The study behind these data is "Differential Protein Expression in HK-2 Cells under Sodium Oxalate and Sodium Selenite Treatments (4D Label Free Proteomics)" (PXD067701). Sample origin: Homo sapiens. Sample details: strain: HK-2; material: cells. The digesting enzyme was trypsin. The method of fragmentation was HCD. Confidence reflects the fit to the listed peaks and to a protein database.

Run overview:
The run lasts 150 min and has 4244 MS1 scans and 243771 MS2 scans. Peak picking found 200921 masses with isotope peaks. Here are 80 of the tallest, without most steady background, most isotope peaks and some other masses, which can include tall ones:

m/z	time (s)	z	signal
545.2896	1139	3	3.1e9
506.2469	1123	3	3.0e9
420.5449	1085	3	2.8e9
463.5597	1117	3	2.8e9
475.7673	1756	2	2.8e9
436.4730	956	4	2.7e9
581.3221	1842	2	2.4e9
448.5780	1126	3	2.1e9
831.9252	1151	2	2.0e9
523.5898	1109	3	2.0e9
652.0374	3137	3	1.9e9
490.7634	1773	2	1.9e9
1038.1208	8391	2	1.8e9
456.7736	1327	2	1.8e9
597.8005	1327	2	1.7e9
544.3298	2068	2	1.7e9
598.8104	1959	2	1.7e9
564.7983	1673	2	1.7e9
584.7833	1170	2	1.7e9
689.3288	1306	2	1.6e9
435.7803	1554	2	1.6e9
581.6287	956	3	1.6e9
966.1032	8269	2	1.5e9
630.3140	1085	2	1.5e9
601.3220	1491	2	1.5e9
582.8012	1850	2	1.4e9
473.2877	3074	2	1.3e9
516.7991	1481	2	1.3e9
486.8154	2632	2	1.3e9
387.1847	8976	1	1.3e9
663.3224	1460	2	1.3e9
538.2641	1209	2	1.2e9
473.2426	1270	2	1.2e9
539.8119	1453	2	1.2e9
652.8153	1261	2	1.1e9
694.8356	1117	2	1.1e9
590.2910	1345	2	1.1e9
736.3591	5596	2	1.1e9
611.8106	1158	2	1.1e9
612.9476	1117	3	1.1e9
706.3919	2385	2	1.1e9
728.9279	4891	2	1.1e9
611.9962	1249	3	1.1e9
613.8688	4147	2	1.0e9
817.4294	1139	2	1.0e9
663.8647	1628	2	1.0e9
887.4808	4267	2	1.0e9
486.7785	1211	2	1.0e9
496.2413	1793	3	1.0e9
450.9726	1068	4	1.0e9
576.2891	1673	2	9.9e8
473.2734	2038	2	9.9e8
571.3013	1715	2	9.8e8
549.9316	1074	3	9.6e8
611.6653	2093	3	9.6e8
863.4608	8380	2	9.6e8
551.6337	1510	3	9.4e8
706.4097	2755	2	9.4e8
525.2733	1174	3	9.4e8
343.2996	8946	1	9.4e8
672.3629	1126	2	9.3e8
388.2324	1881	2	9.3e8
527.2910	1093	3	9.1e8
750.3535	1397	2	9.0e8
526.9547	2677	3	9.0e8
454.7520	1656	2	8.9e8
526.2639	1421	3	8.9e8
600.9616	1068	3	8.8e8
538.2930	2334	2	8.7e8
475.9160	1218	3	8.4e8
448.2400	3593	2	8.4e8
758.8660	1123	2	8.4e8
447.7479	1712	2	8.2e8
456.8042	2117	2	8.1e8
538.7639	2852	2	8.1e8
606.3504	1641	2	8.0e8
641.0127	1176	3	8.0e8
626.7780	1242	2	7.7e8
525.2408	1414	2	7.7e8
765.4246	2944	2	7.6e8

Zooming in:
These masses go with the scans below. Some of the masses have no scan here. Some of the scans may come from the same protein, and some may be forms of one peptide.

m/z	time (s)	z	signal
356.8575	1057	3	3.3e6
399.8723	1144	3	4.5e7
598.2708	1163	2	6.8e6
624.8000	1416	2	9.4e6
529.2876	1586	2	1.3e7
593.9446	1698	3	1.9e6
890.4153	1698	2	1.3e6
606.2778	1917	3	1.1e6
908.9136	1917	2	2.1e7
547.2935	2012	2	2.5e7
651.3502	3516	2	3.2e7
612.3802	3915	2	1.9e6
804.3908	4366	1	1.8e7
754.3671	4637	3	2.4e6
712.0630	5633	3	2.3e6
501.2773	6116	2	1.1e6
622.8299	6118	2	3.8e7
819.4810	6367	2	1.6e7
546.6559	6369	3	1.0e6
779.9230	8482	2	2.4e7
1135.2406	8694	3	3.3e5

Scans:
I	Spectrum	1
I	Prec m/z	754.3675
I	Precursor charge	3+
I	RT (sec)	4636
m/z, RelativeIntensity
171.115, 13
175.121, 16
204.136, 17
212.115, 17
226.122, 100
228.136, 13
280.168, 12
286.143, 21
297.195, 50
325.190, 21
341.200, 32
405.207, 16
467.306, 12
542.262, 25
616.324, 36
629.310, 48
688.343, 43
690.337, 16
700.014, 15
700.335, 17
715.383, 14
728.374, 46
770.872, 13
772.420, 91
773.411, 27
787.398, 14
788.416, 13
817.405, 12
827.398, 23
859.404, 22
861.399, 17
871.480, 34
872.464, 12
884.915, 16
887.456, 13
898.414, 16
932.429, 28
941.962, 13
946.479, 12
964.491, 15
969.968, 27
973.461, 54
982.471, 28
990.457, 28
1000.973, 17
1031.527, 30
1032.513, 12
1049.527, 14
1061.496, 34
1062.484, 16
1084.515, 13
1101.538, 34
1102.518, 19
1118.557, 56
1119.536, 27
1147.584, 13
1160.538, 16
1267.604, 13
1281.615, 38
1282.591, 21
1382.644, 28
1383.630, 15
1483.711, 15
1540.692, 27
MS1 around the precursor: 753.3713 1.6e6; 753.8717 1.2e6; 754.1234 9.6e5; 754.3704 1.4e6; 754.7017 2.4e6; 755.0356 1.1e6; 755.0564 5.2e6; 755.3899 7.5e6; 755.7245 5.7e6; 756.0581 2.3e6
Peptide matches:
  YPTQEELEAVQNMVSHTER | confident
Protein: Interleukin enhancer-binding factor 3 (ILF3, Q12906)
Fragment ions: y8 = 973.46 | y5 = 629.31 | y6 = 728.37 | b9 = 1061.50 | y12-H2O = 1382.64 | b8 = 990.46 | y4 = 542.26 | y7 = 859.40 | b7 = 861.40 | y17^2 = 1000.97 | y3 = 405.21 | y1 = 175.12 | b10 = 1160.54 | y12-NH3 = 1383.63

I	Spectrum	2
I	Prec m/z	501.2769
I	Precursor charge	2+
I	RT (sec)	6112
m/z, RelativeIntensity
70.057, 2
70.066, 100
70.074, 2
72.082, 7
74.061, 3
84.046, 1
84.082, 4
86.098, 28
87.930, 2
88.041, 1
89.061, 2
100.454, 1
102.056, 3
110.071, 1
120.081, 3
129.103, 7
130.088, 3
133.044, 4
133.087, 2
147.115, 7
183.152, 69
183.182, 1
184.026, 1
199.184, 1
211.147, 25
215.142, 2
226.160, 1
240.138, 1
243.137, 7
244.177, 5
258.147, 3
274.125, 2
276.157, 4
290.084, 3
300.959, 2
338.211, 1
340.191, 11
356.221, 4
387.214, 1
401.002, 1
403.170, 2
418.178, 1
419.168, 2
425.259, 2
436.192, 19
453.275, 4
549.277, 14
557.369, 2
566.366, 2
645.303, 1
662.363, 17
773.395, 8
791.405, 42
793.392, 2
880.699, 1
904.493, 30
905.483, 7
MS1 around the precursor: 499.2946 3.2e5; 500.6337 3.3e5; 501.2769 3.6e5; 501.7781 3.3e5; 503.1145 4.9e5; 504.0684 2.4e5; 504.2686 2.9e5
Peptide matches:
  PLELLC(+57.02)EK | leaning
  PLELIC(+57.02)EK | doubtful
The sequence fits with Ile and with Leu.
Protein: Interleukin enhancer-binding factor 3 (ILF3, Q12906) (or a close relative)
Fragment ions (best match): Imm-P = 70.07 | a2 = 183.15 | y6 = 791.41 | y7 = 904.49 | Imm-L/I = 86.10 | b2 = 211.15 | y3 = 436.19 | y5 = 662.36 | y4 = 549.28 | b3 = 340.19 | y6-H2O = 773.40 | y1-H2O = 129.10 | y1 = 147.12 | internal LE = 243.14 | Imm-K-NH3 = 84.08 | Imm-C(cam) = 133.04 | b4 = 453.28 | internal LEL = 356.22 | y2 = 276.16 | internal C(+57.02)E = 290.08 | y2-H2O = 258.15 | y1-NH3 = 130.09 | Imm-E = 102.06 | internal LC(+57.02)E = 403.17 | b5 = 566.37 | internal LE-CO = 215.14 | internal LC(+57.02) = 274.13 | y3-NH3 = 419.17 | internal LLC(+57.02) = 387.21 | y3-H2O = 418.18 | Imm-E-H2O = 84.05 | internal LEL-H2O = 338.21

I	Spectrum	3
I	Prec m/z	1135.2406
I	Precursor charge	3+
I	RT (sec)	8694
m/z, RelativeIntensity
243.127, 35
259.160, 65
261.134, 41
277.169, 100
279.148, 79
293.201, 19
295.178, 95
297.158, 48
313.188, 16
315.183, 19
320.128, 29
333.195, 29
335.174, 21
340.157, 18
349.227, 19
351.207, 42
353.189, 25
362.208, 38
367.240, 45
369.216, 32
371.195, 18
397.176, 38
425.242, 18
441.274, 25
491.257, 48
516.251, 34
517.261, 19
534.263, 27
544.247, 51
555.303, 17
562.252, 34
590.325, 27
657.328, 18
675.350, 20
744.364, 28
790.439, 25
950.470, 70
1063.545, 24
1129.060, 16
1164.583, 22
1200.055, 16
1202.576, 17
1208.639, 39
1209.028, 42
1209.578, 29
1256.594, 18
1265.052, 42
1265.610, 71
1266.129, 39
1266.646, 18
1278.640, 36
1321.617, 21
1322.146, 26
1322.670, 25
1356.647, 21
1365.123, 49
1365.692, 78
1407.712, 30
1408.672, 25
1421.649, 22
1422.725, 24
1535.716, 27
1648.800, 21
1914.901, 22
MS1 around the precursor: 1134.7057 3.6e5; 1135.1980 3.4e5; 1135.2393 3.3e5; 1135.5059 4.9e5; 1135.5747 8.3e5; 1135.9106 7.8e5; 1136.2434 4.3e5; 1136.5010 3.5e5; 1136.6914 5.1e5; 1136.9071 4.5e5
Peptide matches:
  ELDGFLSILC(+57.02)NNLHELQENTIC(+57.02)SLVESQK | fairly confident
Protein: Kinesin-like protein KIF11 (KIF11, P52732)
Fragment ions: y8 = 950.47 | b5-H2O = 544.25 | y3 = 362.21 | b4-H2O = 397.18 | y11 = 1278.64 | b5 = 562.25 | b7-H2O = 744.36 | y13 = 1535.72 | y5 = 590.33 | y7 = 790.44 | y9 = 1063.55 | y16 = 1914.90 | y10 = 1164.58 | y14 = 1648.80 | y23-NH3^2 = 1356.65 | internal ELQ = 371.20 | b6-H2O = 657.33 | y21-NH3^2 = 1256.59 | b3-H2O = 340.16 | y20-NH3^2 = 1200.06

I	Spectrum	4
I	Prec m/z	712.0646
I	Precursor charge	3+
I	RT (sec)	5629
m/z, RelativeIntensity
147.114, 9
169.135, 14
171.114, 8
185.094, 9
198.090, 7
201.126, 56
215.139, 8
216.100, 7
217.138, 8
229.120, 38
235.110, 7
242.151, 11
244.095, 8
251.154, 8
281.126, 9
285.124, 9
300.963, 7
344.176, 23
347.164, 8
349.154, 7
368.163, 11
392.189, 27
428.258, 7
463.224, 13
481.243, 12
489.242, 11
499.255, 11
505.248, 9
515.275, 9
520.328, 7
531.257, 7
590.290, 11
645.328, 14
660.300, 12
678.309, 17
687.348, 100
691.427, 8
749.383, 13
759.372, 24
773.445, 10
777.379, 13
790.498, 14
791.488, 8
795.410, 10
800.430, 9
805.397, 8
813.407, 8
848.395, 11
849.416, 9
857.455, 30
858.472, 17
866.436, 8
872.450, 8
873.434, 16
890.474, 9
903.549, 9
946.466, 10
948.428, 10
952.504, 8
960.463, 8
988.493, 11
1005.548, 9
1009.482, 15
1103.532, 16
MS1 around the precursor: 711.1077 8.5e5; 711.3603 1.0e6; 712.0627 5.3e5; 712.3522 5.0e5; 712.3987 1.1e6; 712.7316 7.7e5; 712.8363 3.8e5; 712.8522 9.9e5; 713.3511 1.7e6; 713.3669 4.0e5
Peptide matches:
  LHVAVK(+43.01)VLQDMGLPTGAEGR | fairly confident
Protein: Interleukin enhancer-binding factor 3 (ILF3, Q12906)
Fragment ions: y7 = 687.35 | y9 = 857.46 | y7^2 = 344.18 | y11 = 1103.53 | b7 = 790.50 | y5 = 489.24 | y6 = 590.29 | y10 = 988.49 | y8 = 800.43 | b6 = 691.43 | b2 = 251.15 | b5 = 520.33

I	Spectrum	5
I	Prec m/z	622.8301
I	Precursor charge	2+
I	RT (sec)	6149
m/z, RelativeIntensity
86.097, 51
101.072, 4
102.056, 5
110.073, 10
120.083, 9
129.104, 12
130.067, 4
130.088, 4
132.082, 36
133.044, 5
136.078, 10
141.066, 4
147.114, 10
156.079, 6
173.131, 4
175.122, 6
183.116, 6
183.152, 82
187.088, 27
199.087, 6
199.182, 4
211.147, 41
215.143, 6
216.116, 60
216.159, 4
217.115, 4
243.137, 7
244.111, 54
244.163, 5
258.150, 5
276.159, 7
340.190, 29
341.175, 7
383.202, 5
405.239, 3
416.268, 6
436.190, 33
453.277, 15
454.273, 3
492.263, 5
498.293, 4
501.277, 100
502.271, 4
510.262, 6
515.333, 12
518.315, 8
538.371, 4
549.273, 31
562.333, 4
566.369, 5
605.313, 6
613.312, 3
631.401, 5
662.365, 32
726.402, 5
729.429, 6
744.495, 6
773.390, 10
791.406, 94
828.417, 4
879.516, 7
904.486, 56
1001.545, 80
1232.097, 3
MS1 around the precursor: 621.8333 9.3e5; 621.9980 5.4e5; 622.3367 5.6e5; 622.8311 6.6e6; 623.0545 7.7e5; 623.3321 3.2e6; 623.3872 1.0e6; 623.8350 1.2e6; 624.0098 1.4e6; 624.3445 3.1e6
Peptide matches:
  GWPLELLC(+57.02)EK | tentative
  GWPLELIC(+57.02)EK | doubtful
The sequence fits with Ile and with Leu.
Protein: Interleukin enhancer-binding factor 3 (ILF3, Q12906) (or a close relative)
Fragment ions (best match): y8^2 = 501.28 | y6 = 791.41 | internal PL-CO = 183.15 | y8 = 1001.55 | a2 = 216.12 | y7 = 904.49 | b2 = 244.11 | Imm-L/I = 86.10 | internal PL = 211.15 | y3 = 436.19 | y5 = 662.37 | y4 = 549.27 | internal PLE = 340.19 | internal PLEL = 453.28 | y1-H2O = 129.10 | y6-H2O = 773.39 | y1 = 147.11 | internal LE = 243.14 | y2 = 276.16 | internal LE-CO = 215.14 | y2-H2O = 258.15 | Imm-E = 102.06 | Imm-C(cam) = 133.04 | y1-NH3 = 130.09

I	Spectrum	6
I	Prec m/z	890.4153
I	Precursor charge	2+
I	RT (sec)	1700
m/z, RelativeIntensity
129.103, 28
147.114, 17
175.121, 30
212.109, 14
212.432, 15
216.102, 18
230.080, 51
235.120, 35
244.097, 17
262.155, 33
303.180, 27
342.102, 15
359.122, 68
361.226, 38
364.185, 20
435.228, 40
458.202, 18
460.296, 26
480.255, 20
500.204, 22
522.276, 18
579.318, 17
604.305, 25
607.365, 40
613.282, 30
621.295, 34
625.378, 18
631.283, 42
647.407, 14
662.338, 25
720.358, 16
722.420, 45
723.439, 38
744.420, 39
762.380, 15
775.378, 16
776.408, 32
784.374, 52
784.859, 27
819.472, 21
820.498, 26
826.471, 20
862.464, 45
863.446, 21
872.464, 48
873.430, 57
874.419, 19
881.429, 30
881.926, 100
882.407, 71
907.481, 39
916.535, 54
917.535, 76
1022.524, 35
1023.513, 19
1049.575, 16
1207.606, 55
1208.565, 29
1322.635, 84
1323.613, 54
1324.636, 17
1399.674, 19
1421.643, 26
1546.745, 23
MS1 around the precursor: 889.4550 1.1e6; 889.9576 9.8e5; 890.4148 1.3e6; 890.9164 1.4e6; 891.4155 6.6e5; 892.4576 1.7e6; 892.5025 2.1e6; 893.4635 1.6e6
Peptide matches:
  DNEVDGQDYHFVVSR | confident
Protein: Disks large homolog 3 (DLG3, Q92796)
Fragment ions: y11 = 1322.64 | b3 = 359.12 | y10 = 1207.61 | b2 = 230.08 | y5 = 607.37 | y6 = 744.42 | y7 = 907.48 | y3 = 361.23 | y8 = 1022.52 | y2 = 262.16 | y1 = 175.12 | y4 = 460.30 | y10^2 = 604.31 | b4 = 458.20 | b3-NH3 = 342.10

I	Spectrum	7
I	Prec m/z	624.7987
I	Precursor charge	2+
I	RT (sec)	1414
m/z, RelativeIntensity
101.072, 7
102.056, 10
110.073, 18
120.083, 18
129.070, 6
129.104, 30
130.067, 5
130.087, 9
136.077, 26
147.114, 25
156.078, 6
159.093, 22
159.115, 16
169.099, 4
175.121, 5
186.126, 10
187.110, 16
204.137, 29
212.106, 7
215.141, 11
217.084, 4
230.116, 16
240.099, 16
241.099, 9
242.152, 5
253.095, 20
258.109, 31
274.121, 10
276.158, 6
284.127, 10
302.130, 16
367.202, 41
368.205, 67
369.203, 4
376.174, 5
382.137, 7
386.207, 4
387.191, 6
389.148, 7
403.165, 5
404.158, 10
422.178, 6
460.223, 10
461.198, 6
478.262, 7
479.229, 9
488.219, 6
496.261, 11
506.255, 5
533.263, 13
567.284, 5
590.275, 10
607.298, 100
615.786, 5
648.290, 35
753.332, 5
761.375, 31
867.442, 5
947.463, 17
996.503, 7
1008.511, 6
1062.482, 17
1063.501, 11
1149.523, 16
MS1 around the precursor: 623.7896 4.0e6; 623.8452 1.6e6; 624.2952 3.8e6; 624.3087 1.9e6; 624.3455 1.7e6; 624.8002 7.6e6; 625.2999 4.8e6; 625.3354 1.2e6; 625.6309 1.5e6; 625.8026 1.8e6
Peptide matches:
  VSDWIDEQEK | confident
Protein: Interleukin enhancer-binding factor 3 (ILF3, Q12906)
Fragment ions: y5 = 648.29 | y6 = 761.38 | y1-H2O = 129.10 | y1 = 147.11 | Imm-W = 159.09 | y8 = 1062.48 | y7 = 947.46 | a2 = 159.12 | b2 = 187.11 | y9 = 1149.52 | y4 = 533.26 | b3-H2O = 284.13 | Imm-E = 102.06 | a4 = 460.22 | y1-NH3 = 130.09 | internal SDW = 389.15 | Imm-Q = 101.07 | y3-NH3 = 387.19 | y2 = 276.16 | b4 = 488.22 | parent-H2O^2 = 615.79 | b2-H2O = 169.10 | y3-H2O = 386.21

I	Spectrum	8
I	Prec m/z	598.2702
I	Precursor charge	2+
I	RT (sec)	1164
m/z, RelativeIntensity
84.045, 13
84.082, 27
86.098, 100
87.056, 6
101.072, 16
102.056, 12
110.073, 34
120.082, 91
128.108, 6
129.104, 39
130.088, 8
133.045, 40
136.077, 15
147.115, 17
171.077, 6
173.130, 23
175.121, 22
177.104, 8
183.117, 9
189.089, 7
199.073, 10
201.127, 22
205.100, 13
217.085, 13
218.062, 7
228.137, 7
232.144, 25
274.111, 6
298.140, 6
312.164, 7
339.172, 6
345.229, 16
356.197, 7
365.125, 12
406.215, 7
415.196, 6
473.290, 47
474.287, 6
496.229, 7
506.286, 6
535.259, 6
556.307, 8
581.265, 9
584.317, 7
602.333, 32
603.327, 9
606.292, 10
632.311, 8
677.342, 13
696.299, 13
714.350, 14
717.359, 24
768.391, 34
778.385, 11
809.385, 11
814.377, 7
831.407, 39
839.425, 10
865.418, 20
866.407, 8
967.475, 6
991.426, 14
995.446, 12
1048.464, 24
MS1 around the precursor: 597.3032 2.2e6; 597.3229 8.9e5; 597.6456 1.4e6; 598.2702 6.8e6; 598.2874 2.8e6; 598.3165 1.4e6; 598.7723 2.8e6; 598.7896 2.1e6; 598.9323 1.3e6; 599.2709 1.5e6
Peptide matches:
  FGC(+57.02)NDEGALGR | confident
Protein: Regulator of chromosome condensation (RCC1, P18754)
Fragment ions: Imm-L/I = 86.10 | Imm-F = 120.08 | y5 = 473.29 | Imm-C(cam) = 133.05 | y8 = 831.41 | y6 = 602.33 | y2 = 232.14 | y7 = 717.36 | y10 = 1048.46 | y1 = 175.12 | y3 = 345.23 | b2 = 205.10 | Imm-E-H2O = 84.05 | Imm-E = 102.06 | a2 = 177.10 | internal GC(+57.02) = 218.06 | y6-H2O = 584.32 | y8-NH3 = 814.38 | y9^2 = 496.23 | Imm-N = 87.06

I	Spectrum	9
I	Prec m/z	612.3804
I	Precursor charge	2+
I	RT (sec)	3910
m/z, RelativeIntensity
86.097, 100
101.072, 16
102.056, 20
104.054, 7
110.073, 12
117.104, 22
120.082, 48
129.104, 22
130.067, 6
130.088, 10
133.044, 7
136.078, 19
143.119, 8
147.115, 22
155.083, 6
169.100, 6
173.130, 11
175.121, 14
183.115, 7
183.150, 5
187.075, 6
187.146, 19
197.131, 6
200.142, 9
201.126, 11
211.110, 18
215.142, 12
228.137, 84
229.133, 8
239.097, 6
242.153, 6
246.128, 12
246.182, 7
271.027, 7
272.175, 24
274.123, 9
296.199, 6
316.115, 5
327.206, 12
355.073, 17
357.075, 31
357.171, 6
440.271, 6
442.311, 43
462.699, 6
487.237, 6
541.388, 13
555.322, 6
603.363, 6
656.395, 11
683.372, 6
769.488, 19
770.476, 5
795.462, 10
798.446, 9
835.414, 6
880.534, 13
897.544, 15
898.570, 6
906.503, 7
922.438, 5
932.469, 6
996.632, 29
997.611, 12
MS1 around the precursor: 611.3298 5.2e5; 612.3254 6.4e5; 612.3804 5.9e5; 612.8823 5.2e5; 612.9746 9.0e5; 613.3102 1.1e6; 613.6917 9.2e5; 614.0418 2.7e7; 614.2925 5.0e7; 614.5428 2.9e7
Peptide matches:
  VQVQLDVPVVK | confident
Protein: Regulator of chromosome condensation (RCC1, P18754)
Fragment ions: Imm-L/I = 86.10 | b2 = 228.14 | y4 = 442.31 | y9 = 996.63 | y1-H2O = 129.10 | y1 = 147.12 | y7 = 769.49 | b2-NH3 = 211.11 | Imm-Q = 101.07 | y8 = 897.54 | y8-NH3 = 880.53 | b3 = 327.21 | y6 = 656.40 | y1-NH3 = 130.09 | a2 = 200.14 | y2 = 246.18 | internal VPV = 296.20 | y8-H2O^2 = 440.27 | parent-H2O^2 = 603.36 | b6 = 683.37

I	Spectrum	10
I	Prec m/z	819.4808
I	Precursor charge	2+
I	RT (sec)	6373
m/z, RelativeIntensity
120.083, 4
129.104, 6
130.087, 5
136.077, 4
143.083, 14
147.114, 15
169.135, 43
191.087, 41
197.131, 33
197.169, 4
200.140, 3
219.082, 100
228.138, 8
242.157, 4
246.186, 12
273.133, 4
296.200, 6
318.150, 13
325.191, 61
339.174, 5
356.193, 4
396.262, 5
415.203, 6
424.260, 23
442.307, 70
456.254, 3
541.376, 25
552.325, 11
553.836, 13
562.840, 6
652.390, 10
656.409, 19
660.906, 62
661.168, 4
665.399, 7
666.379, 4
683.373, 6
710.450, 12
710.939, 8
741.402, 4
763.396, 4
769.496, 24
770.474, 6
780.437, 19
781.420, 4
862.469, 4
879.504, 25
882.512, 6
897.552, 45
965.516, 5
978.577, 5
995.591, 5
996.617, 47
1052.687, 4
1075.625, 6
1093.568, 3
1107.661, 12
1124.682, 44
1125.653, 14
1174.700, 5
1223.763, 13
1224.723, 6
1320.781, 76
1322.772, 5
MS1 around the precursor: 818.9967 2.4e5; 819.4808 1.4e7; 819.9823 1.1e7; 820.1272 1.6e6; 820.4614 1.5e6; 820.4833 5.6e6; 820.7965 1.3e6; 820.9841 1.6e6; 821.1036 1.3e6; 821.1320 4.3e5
Relative to scan 9, the neutral mass is about 414.20 Da heavier. Shared peaks include that scan's y1, y2, y4, y6, y7, y8 and y9. Moved by the same mass: that scan's b3 to 741.40 (b7 here).
Peptide matches:
  SMVPVQVQLDVPVVK | confident
Protein: Regulator of chromosome condensation (RCC1, P18754)
Fragment ions: b2 = 219.08 | y12 = 1320.78 | y4 = 442.31 | y12^2 = 660.91 | internal PVQ = 325.19 | y9 = 996.62 | y8 = 897.55 | y10 = 1124.68 | internal VP-CO = 169.14 | a2 = 191.09 | internal VP = 197.13 | y5 = 541.38 | y7 = 769.50 | internal VPVQ = 424.26 | y6 = 656.41 | y1 = 147.11 | b3 = 318.15 | y11 = 1223.76 | y10-H2O^2 = 553.84 | y2 = 246.19 | y13^2 = 710.45 | y10-NH3 = 1107.66 | y12-NH3^2 = 652.39 | internal VQ = 228.14 | internal VPV = 296.20 | b4 = 415.20 | y10^2 = 562.84 | y1-H2O = 129.10 | b9-NH3 = 965.52 | y1-NH3 = 130.09 | b7 = 741.40 | internal VQ-CO = 200.14

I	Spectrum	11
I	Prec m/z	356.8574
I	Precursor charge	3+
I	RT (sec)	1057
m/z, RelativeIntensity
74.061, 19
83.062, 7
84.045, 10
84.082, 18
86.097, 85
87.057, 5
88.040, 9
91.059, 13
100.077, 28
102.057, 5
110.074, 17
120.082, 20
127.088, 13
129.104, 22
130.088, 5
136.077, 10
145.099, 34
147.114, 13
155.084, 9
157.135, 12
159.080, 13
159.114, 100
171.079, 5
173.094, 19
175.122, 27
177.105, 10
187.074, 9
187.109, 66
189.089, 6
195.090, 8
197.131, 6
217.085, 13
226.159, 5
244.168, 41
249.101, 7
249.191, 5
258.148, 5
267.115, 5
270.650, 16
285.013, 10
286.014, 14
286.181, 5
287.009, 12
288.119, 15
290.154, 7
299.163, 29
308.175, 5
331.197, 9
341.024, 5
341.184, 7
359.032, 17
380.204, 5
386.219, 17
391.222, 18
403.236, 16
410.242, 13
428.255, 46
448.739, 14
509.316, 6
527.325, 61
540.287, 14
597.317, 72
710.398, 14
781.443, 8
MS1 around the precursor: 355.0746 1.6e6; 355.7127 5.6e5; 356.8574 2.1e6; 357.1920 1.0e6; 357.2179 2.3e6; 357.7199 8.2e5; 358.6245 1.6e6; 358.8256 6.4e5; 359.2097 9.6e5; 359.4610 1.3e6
Peptide matches:
  ATDAIGHLDR | confident
Protein: Interleukin enhancer-binding factor 3 (ILF3, Q12906)
Fragment ions: Imm-L/I = 86.10 | y5 = 597.32 | a2 = 145.10 | y5^2 = 299.16 | y1 = 175.12 | b2 = 173.09 | Imm-T = 74.06 | y7^2 = 391.22 | Imm-H = 110.07 | y4^2 = 270.65 | y3 = 403.24 | b3 = 288.12 | y8^2 = 448.74 | y4 = 540.29 | y6 = 710.40 | Imm-D = 88.04 | b2-H2O = 155.08 | y7 = 781.44 | y5-H2O^2 = 290.15 | internal IGH = 308.18

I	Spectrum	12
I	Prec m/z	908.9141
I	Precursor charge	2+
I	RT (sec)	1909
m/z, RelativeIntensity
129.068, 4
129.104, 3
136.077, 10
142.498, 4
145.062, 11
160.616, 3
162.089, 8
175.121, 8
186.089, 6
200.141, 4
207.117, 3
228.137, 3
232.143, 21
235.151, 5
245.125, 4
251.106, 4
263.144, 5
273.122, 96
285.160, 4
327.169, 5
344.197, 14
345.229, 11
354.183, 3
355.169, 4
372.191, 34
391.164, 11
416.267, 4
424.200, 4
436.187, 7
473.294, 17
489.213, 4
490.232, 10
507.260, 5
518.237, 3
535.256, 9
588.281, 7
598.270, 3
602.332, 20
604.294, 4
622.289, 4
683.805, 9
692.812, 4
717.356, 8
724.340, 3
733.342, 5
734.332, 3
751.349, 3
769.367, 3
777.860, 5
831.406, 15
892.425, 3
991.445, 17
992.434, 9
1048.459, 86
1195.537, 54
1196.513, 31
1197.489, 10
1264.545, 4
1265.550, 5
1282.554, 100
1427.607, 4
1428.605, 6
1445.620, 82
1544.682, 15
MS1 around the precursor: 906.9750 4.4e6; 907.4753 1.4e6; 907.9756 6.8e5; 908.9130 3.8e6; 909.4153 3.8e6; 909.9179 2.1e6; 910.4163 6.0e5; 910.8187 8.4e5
Compared with scan 8, the neutral mass is about 621.29 Da heavier. The peaks in common include scan 8's y1, y2, y3, y6, y7, y8 and y10.
Peptide matches:
  SGQVYSFGC(+57.02)NDEGALGR | confident
Protein: Regulator of chromosome condensation (RCC1, P18754)
Fragment ions: y12 = 1282.55 | b3 = 273.12 | y10 = 1048.46 | y13 = 1445.62 | y11 = 1195.54 | b4 = 372.19 | y2 = 232.14 | y6 = 602.33 | y9 = 991.45 | y14 = 1544.68 | y8 = 831.41 | a4 = 344.20 | b2 = 145.06 | y3 = 345.23 | Imm-Y = 136.08 | b5 = 535.26 | y7 = 717.36 | y1 = 175.12 | internal GQ = 186.09 | y13-NH3 = 1428.61 | y12-H2O M+1 = 1265.55 | internal VY = 263.14 | a5 = 507.26 | internal YS = 251.11 | internal QV-CO = 200.14 | a3 = 245.13 | b6 = 622.29 | y13-H2O = 1427.61 | y12-H2O = 1264.55 | b4-NH3 = 355.17 | internal GA = 129.07 | y4 = 416.27 | internal GQV = 285.16 | b7-H2O = 751.35 | y11^2 = 598.27 | internal QV = 228.14 | b4-H2O = 354.18 | b7 = 769.37

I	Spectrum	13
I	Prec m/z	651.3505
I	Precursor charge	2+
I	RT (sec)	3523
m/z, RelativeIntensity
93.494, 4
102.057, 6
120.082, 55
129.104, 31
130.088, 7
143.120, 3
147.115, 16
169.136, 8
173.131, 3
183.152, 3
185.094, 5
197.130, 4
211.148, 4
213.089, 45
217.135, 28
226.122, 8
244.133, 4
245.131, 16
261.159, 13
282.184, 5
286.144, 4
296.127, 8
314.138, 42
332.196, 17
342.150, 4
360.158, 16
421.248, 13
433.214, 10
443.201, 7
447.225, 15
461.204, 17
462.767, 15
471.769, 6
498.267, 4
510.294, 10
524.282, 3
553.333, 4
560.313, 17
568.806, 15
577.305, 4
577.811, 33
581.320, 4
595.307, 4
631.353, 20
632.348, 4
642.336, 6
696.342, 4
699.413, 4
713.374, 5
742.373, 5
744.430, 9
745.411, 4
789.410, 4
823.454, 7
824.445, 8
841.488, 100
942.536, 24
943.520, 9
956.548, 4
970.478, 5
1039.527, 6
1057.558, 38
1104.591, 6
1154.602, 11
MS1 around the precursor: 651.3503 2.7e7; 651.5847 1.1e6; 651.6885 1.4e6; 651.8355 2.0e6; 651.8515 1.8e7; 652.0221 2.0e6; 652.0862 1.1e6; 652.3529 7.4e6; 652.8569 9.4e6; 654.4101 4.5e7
Peptide matches:
  FPDTPLALDANK | confident
Protein: Interleukin enhancer-binding factor 3 (ILF3, Q12906)
Fragment ions: y8 = 841.49 | Imm-F = 120.08 | internal PD = 213.09 | internal PDT = 314.14 | y10 = 1057.56 | y11^2 = 577.81 | y1-H2O = 129.10 | a2 = 217.14 | y9 = 942.54 | y6 = 631.35 | y5 = 560.31 | y3 = 332.20 | b4 = 461.20 | b3 = 360.16 | y1 = 147.12 | b2 = 245.13 | y11-H2O^2 = 568.81 | y9-H2O^2 = 462.77 | y4 = 447.23 | y2 = 261.16 | y8^2 = 421.25 | y11 = 1154.60 | a4 = 433.21 | internal PLALD = 510.29 | y7 = 744.43 | y8-NH3 = 824.45 | internal PDT-H2O = 296.13 | b4-H2O = 443.20 | y1-NH3 = 130.09 | y8-H2O = 823.45 | y9^2 = 471.77 | y10-H2O = 1039.53 | parent-H2O^2 = 642.34 | internal PLA = 282.18 | internal PD-CO = 185.09 | b9 = 970.48 | b7 = 742.37 | internal PL = 211.15 | y2-NH3 = 244.13 | b3-H2O = 342.15 | internal PL-CO = 183.15

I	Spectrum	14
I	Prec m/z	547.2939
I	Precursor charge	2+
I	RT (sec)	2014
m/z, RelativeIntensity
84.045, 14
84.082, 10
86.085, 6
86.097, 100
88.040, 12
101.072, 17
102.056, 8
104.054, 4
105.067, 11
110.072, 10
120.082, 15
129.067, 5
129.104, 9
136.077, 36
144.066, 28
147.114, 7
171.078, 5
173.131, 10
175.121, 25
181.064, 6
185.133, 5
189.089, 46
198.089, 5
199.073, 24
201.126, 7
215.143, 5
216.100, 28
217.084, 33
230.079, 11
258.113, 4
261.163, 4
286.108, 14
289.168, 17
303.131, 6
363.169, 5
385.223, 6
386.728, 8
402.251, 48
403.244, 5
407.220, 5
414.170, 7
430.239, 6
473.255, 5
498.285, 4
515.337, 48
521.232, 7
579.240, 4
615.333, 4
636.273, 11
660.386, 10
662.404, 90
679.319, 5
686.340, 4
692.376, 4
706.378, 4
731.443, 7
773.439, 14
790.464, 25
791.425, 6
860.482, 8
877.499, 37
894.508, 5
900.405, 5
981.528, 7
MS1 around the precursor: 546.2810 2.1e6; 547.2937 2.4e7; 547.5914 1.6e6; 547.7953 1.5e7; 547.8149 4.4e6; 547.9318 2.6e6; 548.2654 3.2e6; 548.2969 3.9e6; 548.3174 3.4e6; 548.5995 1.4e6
Peptide matches:
  DTSQFILNR | confident
Protein: Mitochondrial import inner membrane translocase subunit Tim8 A (TIMM8A, O60220)
Fragment ions: Imm-L/I = 86.10 | y5 = 662.40 | y4 = 515.34 | y3 = 402.25 | a2 = 189.09 | y7 = 877.50 | b2 = 217.08 | internal SQ = 216.10 | y1 = 175.12 | y6 = 790.46 | b2-H2O = 199.07 | Imm-Q = 101.07 | y2 = 289.17 | Imm-F = 120.08 | y6-NH3 = 773.44 | Imm-Q-NH3 = 84.05 | b3-H2O = 286.11 | a1 = 88.04 | y7-NH3 = 860.48 | b4-H2O = 414.17 | y3-NH3 = 385.22 | internal SQ-H2O = 198.09 | internal SQF = 363.17 | internal FI = 261.16 | b5 = 579.24

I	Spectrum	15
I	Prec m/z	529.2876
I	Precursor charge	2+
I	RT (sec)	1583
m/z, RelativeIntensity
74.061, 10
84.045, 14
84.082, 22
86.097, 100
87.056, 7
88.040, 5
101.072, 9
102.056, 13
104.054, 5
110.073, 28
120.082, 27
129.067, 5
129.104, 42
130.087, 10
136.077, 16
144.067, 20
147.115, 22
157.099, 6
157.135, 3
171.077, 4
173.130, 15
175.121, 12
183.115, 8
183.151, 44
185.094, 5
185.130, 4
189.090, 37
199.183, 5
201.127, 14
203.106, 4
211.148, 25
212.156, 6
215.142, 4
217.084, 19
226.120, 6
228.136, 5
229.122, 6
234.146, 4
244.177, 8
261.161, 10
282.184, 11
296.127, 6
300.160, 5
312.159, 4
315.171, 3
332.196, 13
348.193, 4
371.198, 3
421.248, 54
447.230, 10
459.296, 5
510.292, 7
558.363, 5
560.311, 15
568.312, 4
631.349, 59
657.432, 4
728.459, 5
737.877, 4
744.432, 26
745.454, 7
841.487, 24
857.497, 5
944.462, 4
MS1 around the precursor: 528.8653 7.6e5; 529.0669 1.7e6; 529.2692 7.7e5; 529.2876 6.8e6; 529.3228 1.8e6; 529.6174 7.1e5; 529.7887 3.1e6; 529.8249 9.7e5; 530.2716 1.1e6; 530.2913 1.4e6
Against scan 13, the neutral mass is about 244.13 Da lighter. Shared peaks include scan 13's y2, y3, y4, y5, y6, y7, y8 and y8^2. Moved by the same mass: that scan's b4 to 217.08 (b2 here).
Peptide matches:
  DTPLALDANK | confident
Protein: Interleukin enhancer-binding factor 3 (ILF3, Q12906)
Fragment ions: Imm-L/I = 86.10 | y6 = 631.35 | y8^2 = 421.25 | internal PL-CO = 183.15 | y1-H2O = 129.10 | a2 = 189.09 | y7 = 744.43 | internal PL = 211.15 | y8 = 841.49 | y1 = 147.12 | Imm-K-NH3 = 84.08 | b2 = 217.08 | y5 = 560.31 | internal LD-CO = 201.13 | y3 = 332.20 | internal PLA = 282.18 | y4 = 447.23 | y2 = 261.16 | y1-NH3 = 130.09 | Imm-T = 74.06 | Imm-N = 87.06 | b3-H2O = 296.13 | internal LD = 229.12 | internal ALD = 300.16 | a1 = 88.04 | internal LA = 185.13 | y3-NH3 = 315.17 | internal LA-CO = 157.14 | internal ALDA = 371.20

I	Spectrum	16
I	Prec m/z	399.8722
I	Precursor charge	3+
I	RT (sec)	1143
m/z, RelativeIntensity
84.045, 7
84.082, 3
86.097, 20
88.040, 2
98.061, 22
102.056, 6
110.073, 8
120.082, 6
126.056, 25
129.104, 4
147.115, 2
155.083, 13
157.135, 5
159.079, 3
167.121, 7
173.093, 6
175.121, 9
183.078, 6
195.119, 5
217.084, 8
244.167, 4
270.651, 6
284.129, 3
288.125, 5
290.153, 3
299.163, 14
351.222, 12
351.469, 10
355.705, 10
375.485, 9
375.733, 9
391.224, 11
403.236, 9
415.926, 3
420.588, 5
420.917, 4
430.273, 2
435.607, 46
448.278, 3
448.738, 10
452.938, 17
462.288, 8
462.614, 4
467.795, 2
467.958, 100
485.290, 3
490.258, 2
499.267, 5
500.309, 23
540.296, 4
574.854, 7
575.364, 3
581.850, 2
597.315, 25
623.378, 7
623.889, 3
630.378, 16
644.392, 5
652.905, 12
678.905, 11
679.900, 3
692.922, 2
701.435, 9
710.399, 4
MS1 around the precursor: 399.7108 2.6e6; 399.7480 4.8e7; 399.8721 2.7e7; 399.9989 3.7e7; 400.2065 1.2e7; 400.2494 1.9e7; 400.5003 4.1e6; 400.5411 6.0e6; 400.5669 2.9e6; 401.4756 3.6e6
Against scan 11, the neutral mass is about 129.04 Da heavier. The peaks in common include that scan's y3, y4, y4^2, y5, y5^2, y6, y7^2 and y8^2.
Peptide matches:
  EATDAIGHLDR | confident
Protein: Interleukin enhancer-binding factor 3 (ILF3, Q12906)
Fragment ions: y5 = 597.32 | Imm-L/I = 86.10 | y5^2 = 299.16 | y7^2 = 391.22 | y8^2 = 448.74 | y6^2 = 355.71 | y1 = 175.12 | y3 = 403.24 | Imm-H = 110.07 | Imm-E-H2O = 84.05 | a2 = 173.09 | y4^2 = 270.65 | b2-H2O = 183.08 | a1 = 102.06 | y9^2 = 499.27 | internal ATD = 288.13 | y6 = 710.40 | y4 = 540.30 | y2 = 290.15 | b3-H2O = 284.13 | y9-H2O^2 = 490.26 | Imm-D = 88.04

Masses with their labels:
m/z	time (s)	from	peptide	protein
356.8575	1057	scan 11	ATDAIGHLDR	ILF3
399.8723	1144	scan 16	EATDAIGHLDR	ILF3
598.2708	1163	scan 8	FGC(+57.02)NDEGALGR	RCC1
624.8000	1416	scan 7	VSDWIDEQEK	ILF3
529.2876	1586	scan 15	DTPLALDANK	ILF3
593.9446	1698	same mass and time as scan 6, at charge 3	DNEVDGQDYHFVVSR	DLG3
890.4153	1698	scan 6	DNEVDGQDYHFVVSR	DLG3
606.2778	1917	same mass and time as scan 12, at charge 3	SGQVYSFGC(+57.02)NDEGALGR	RCC1
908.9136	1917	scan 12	SGQVYSFGC(+57.02)NDEGALGR	RCC1
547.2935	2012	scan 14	DTSQFILNR	TIMM8A
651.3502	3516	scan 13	FPDTPLALDANK	ILF3
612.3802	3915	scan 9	VQVQLDVPVVK	RCC1
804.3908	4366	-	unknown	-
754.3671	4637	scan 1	YPTQEELEAVQNMVSHTER	ILF3
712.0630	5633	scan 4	LHVAVK(+43.01)VLQDMGLPTGAEGR	ILF3
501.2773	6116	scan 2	PLELLC(+57.02)EK (I or L uncertain)	ILF3 (or a close relative)
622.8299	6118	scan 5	GWPLELLC(+57.02)EK (I or L uncertain)	ILF3 (or a close relative)
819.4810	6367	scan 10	SMVPVQVQLDVPVVK	RCC1
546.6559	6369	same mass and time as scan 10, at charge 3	SMVPVQVQLDVPVVK	RCC1
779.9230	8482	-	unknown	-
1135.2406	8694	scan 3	ELDGFLSILC(+57.02)NNLHELQENTIC(+57.02)SLVESQK	KIF11

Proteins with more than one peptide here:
- Scans 1, 2, 4, 5, 7, 11, 13, 15 and 16: 9 peptides of Interleukin enhancer-binding factor 3 (ILF3, Q12906). These scans cover residues 22-40, 45-54, 248-257, 298-308, 455-474 and 589-600 of its 894 residues. 2 of the peptides could also come from a close relative.
- Scans 8, 9, 10 and 12: 4 peptides of Regulator of chromosome condensation (RCC1, P18754). These scans cover residues 85-101 and 162-176 of its 421 residues.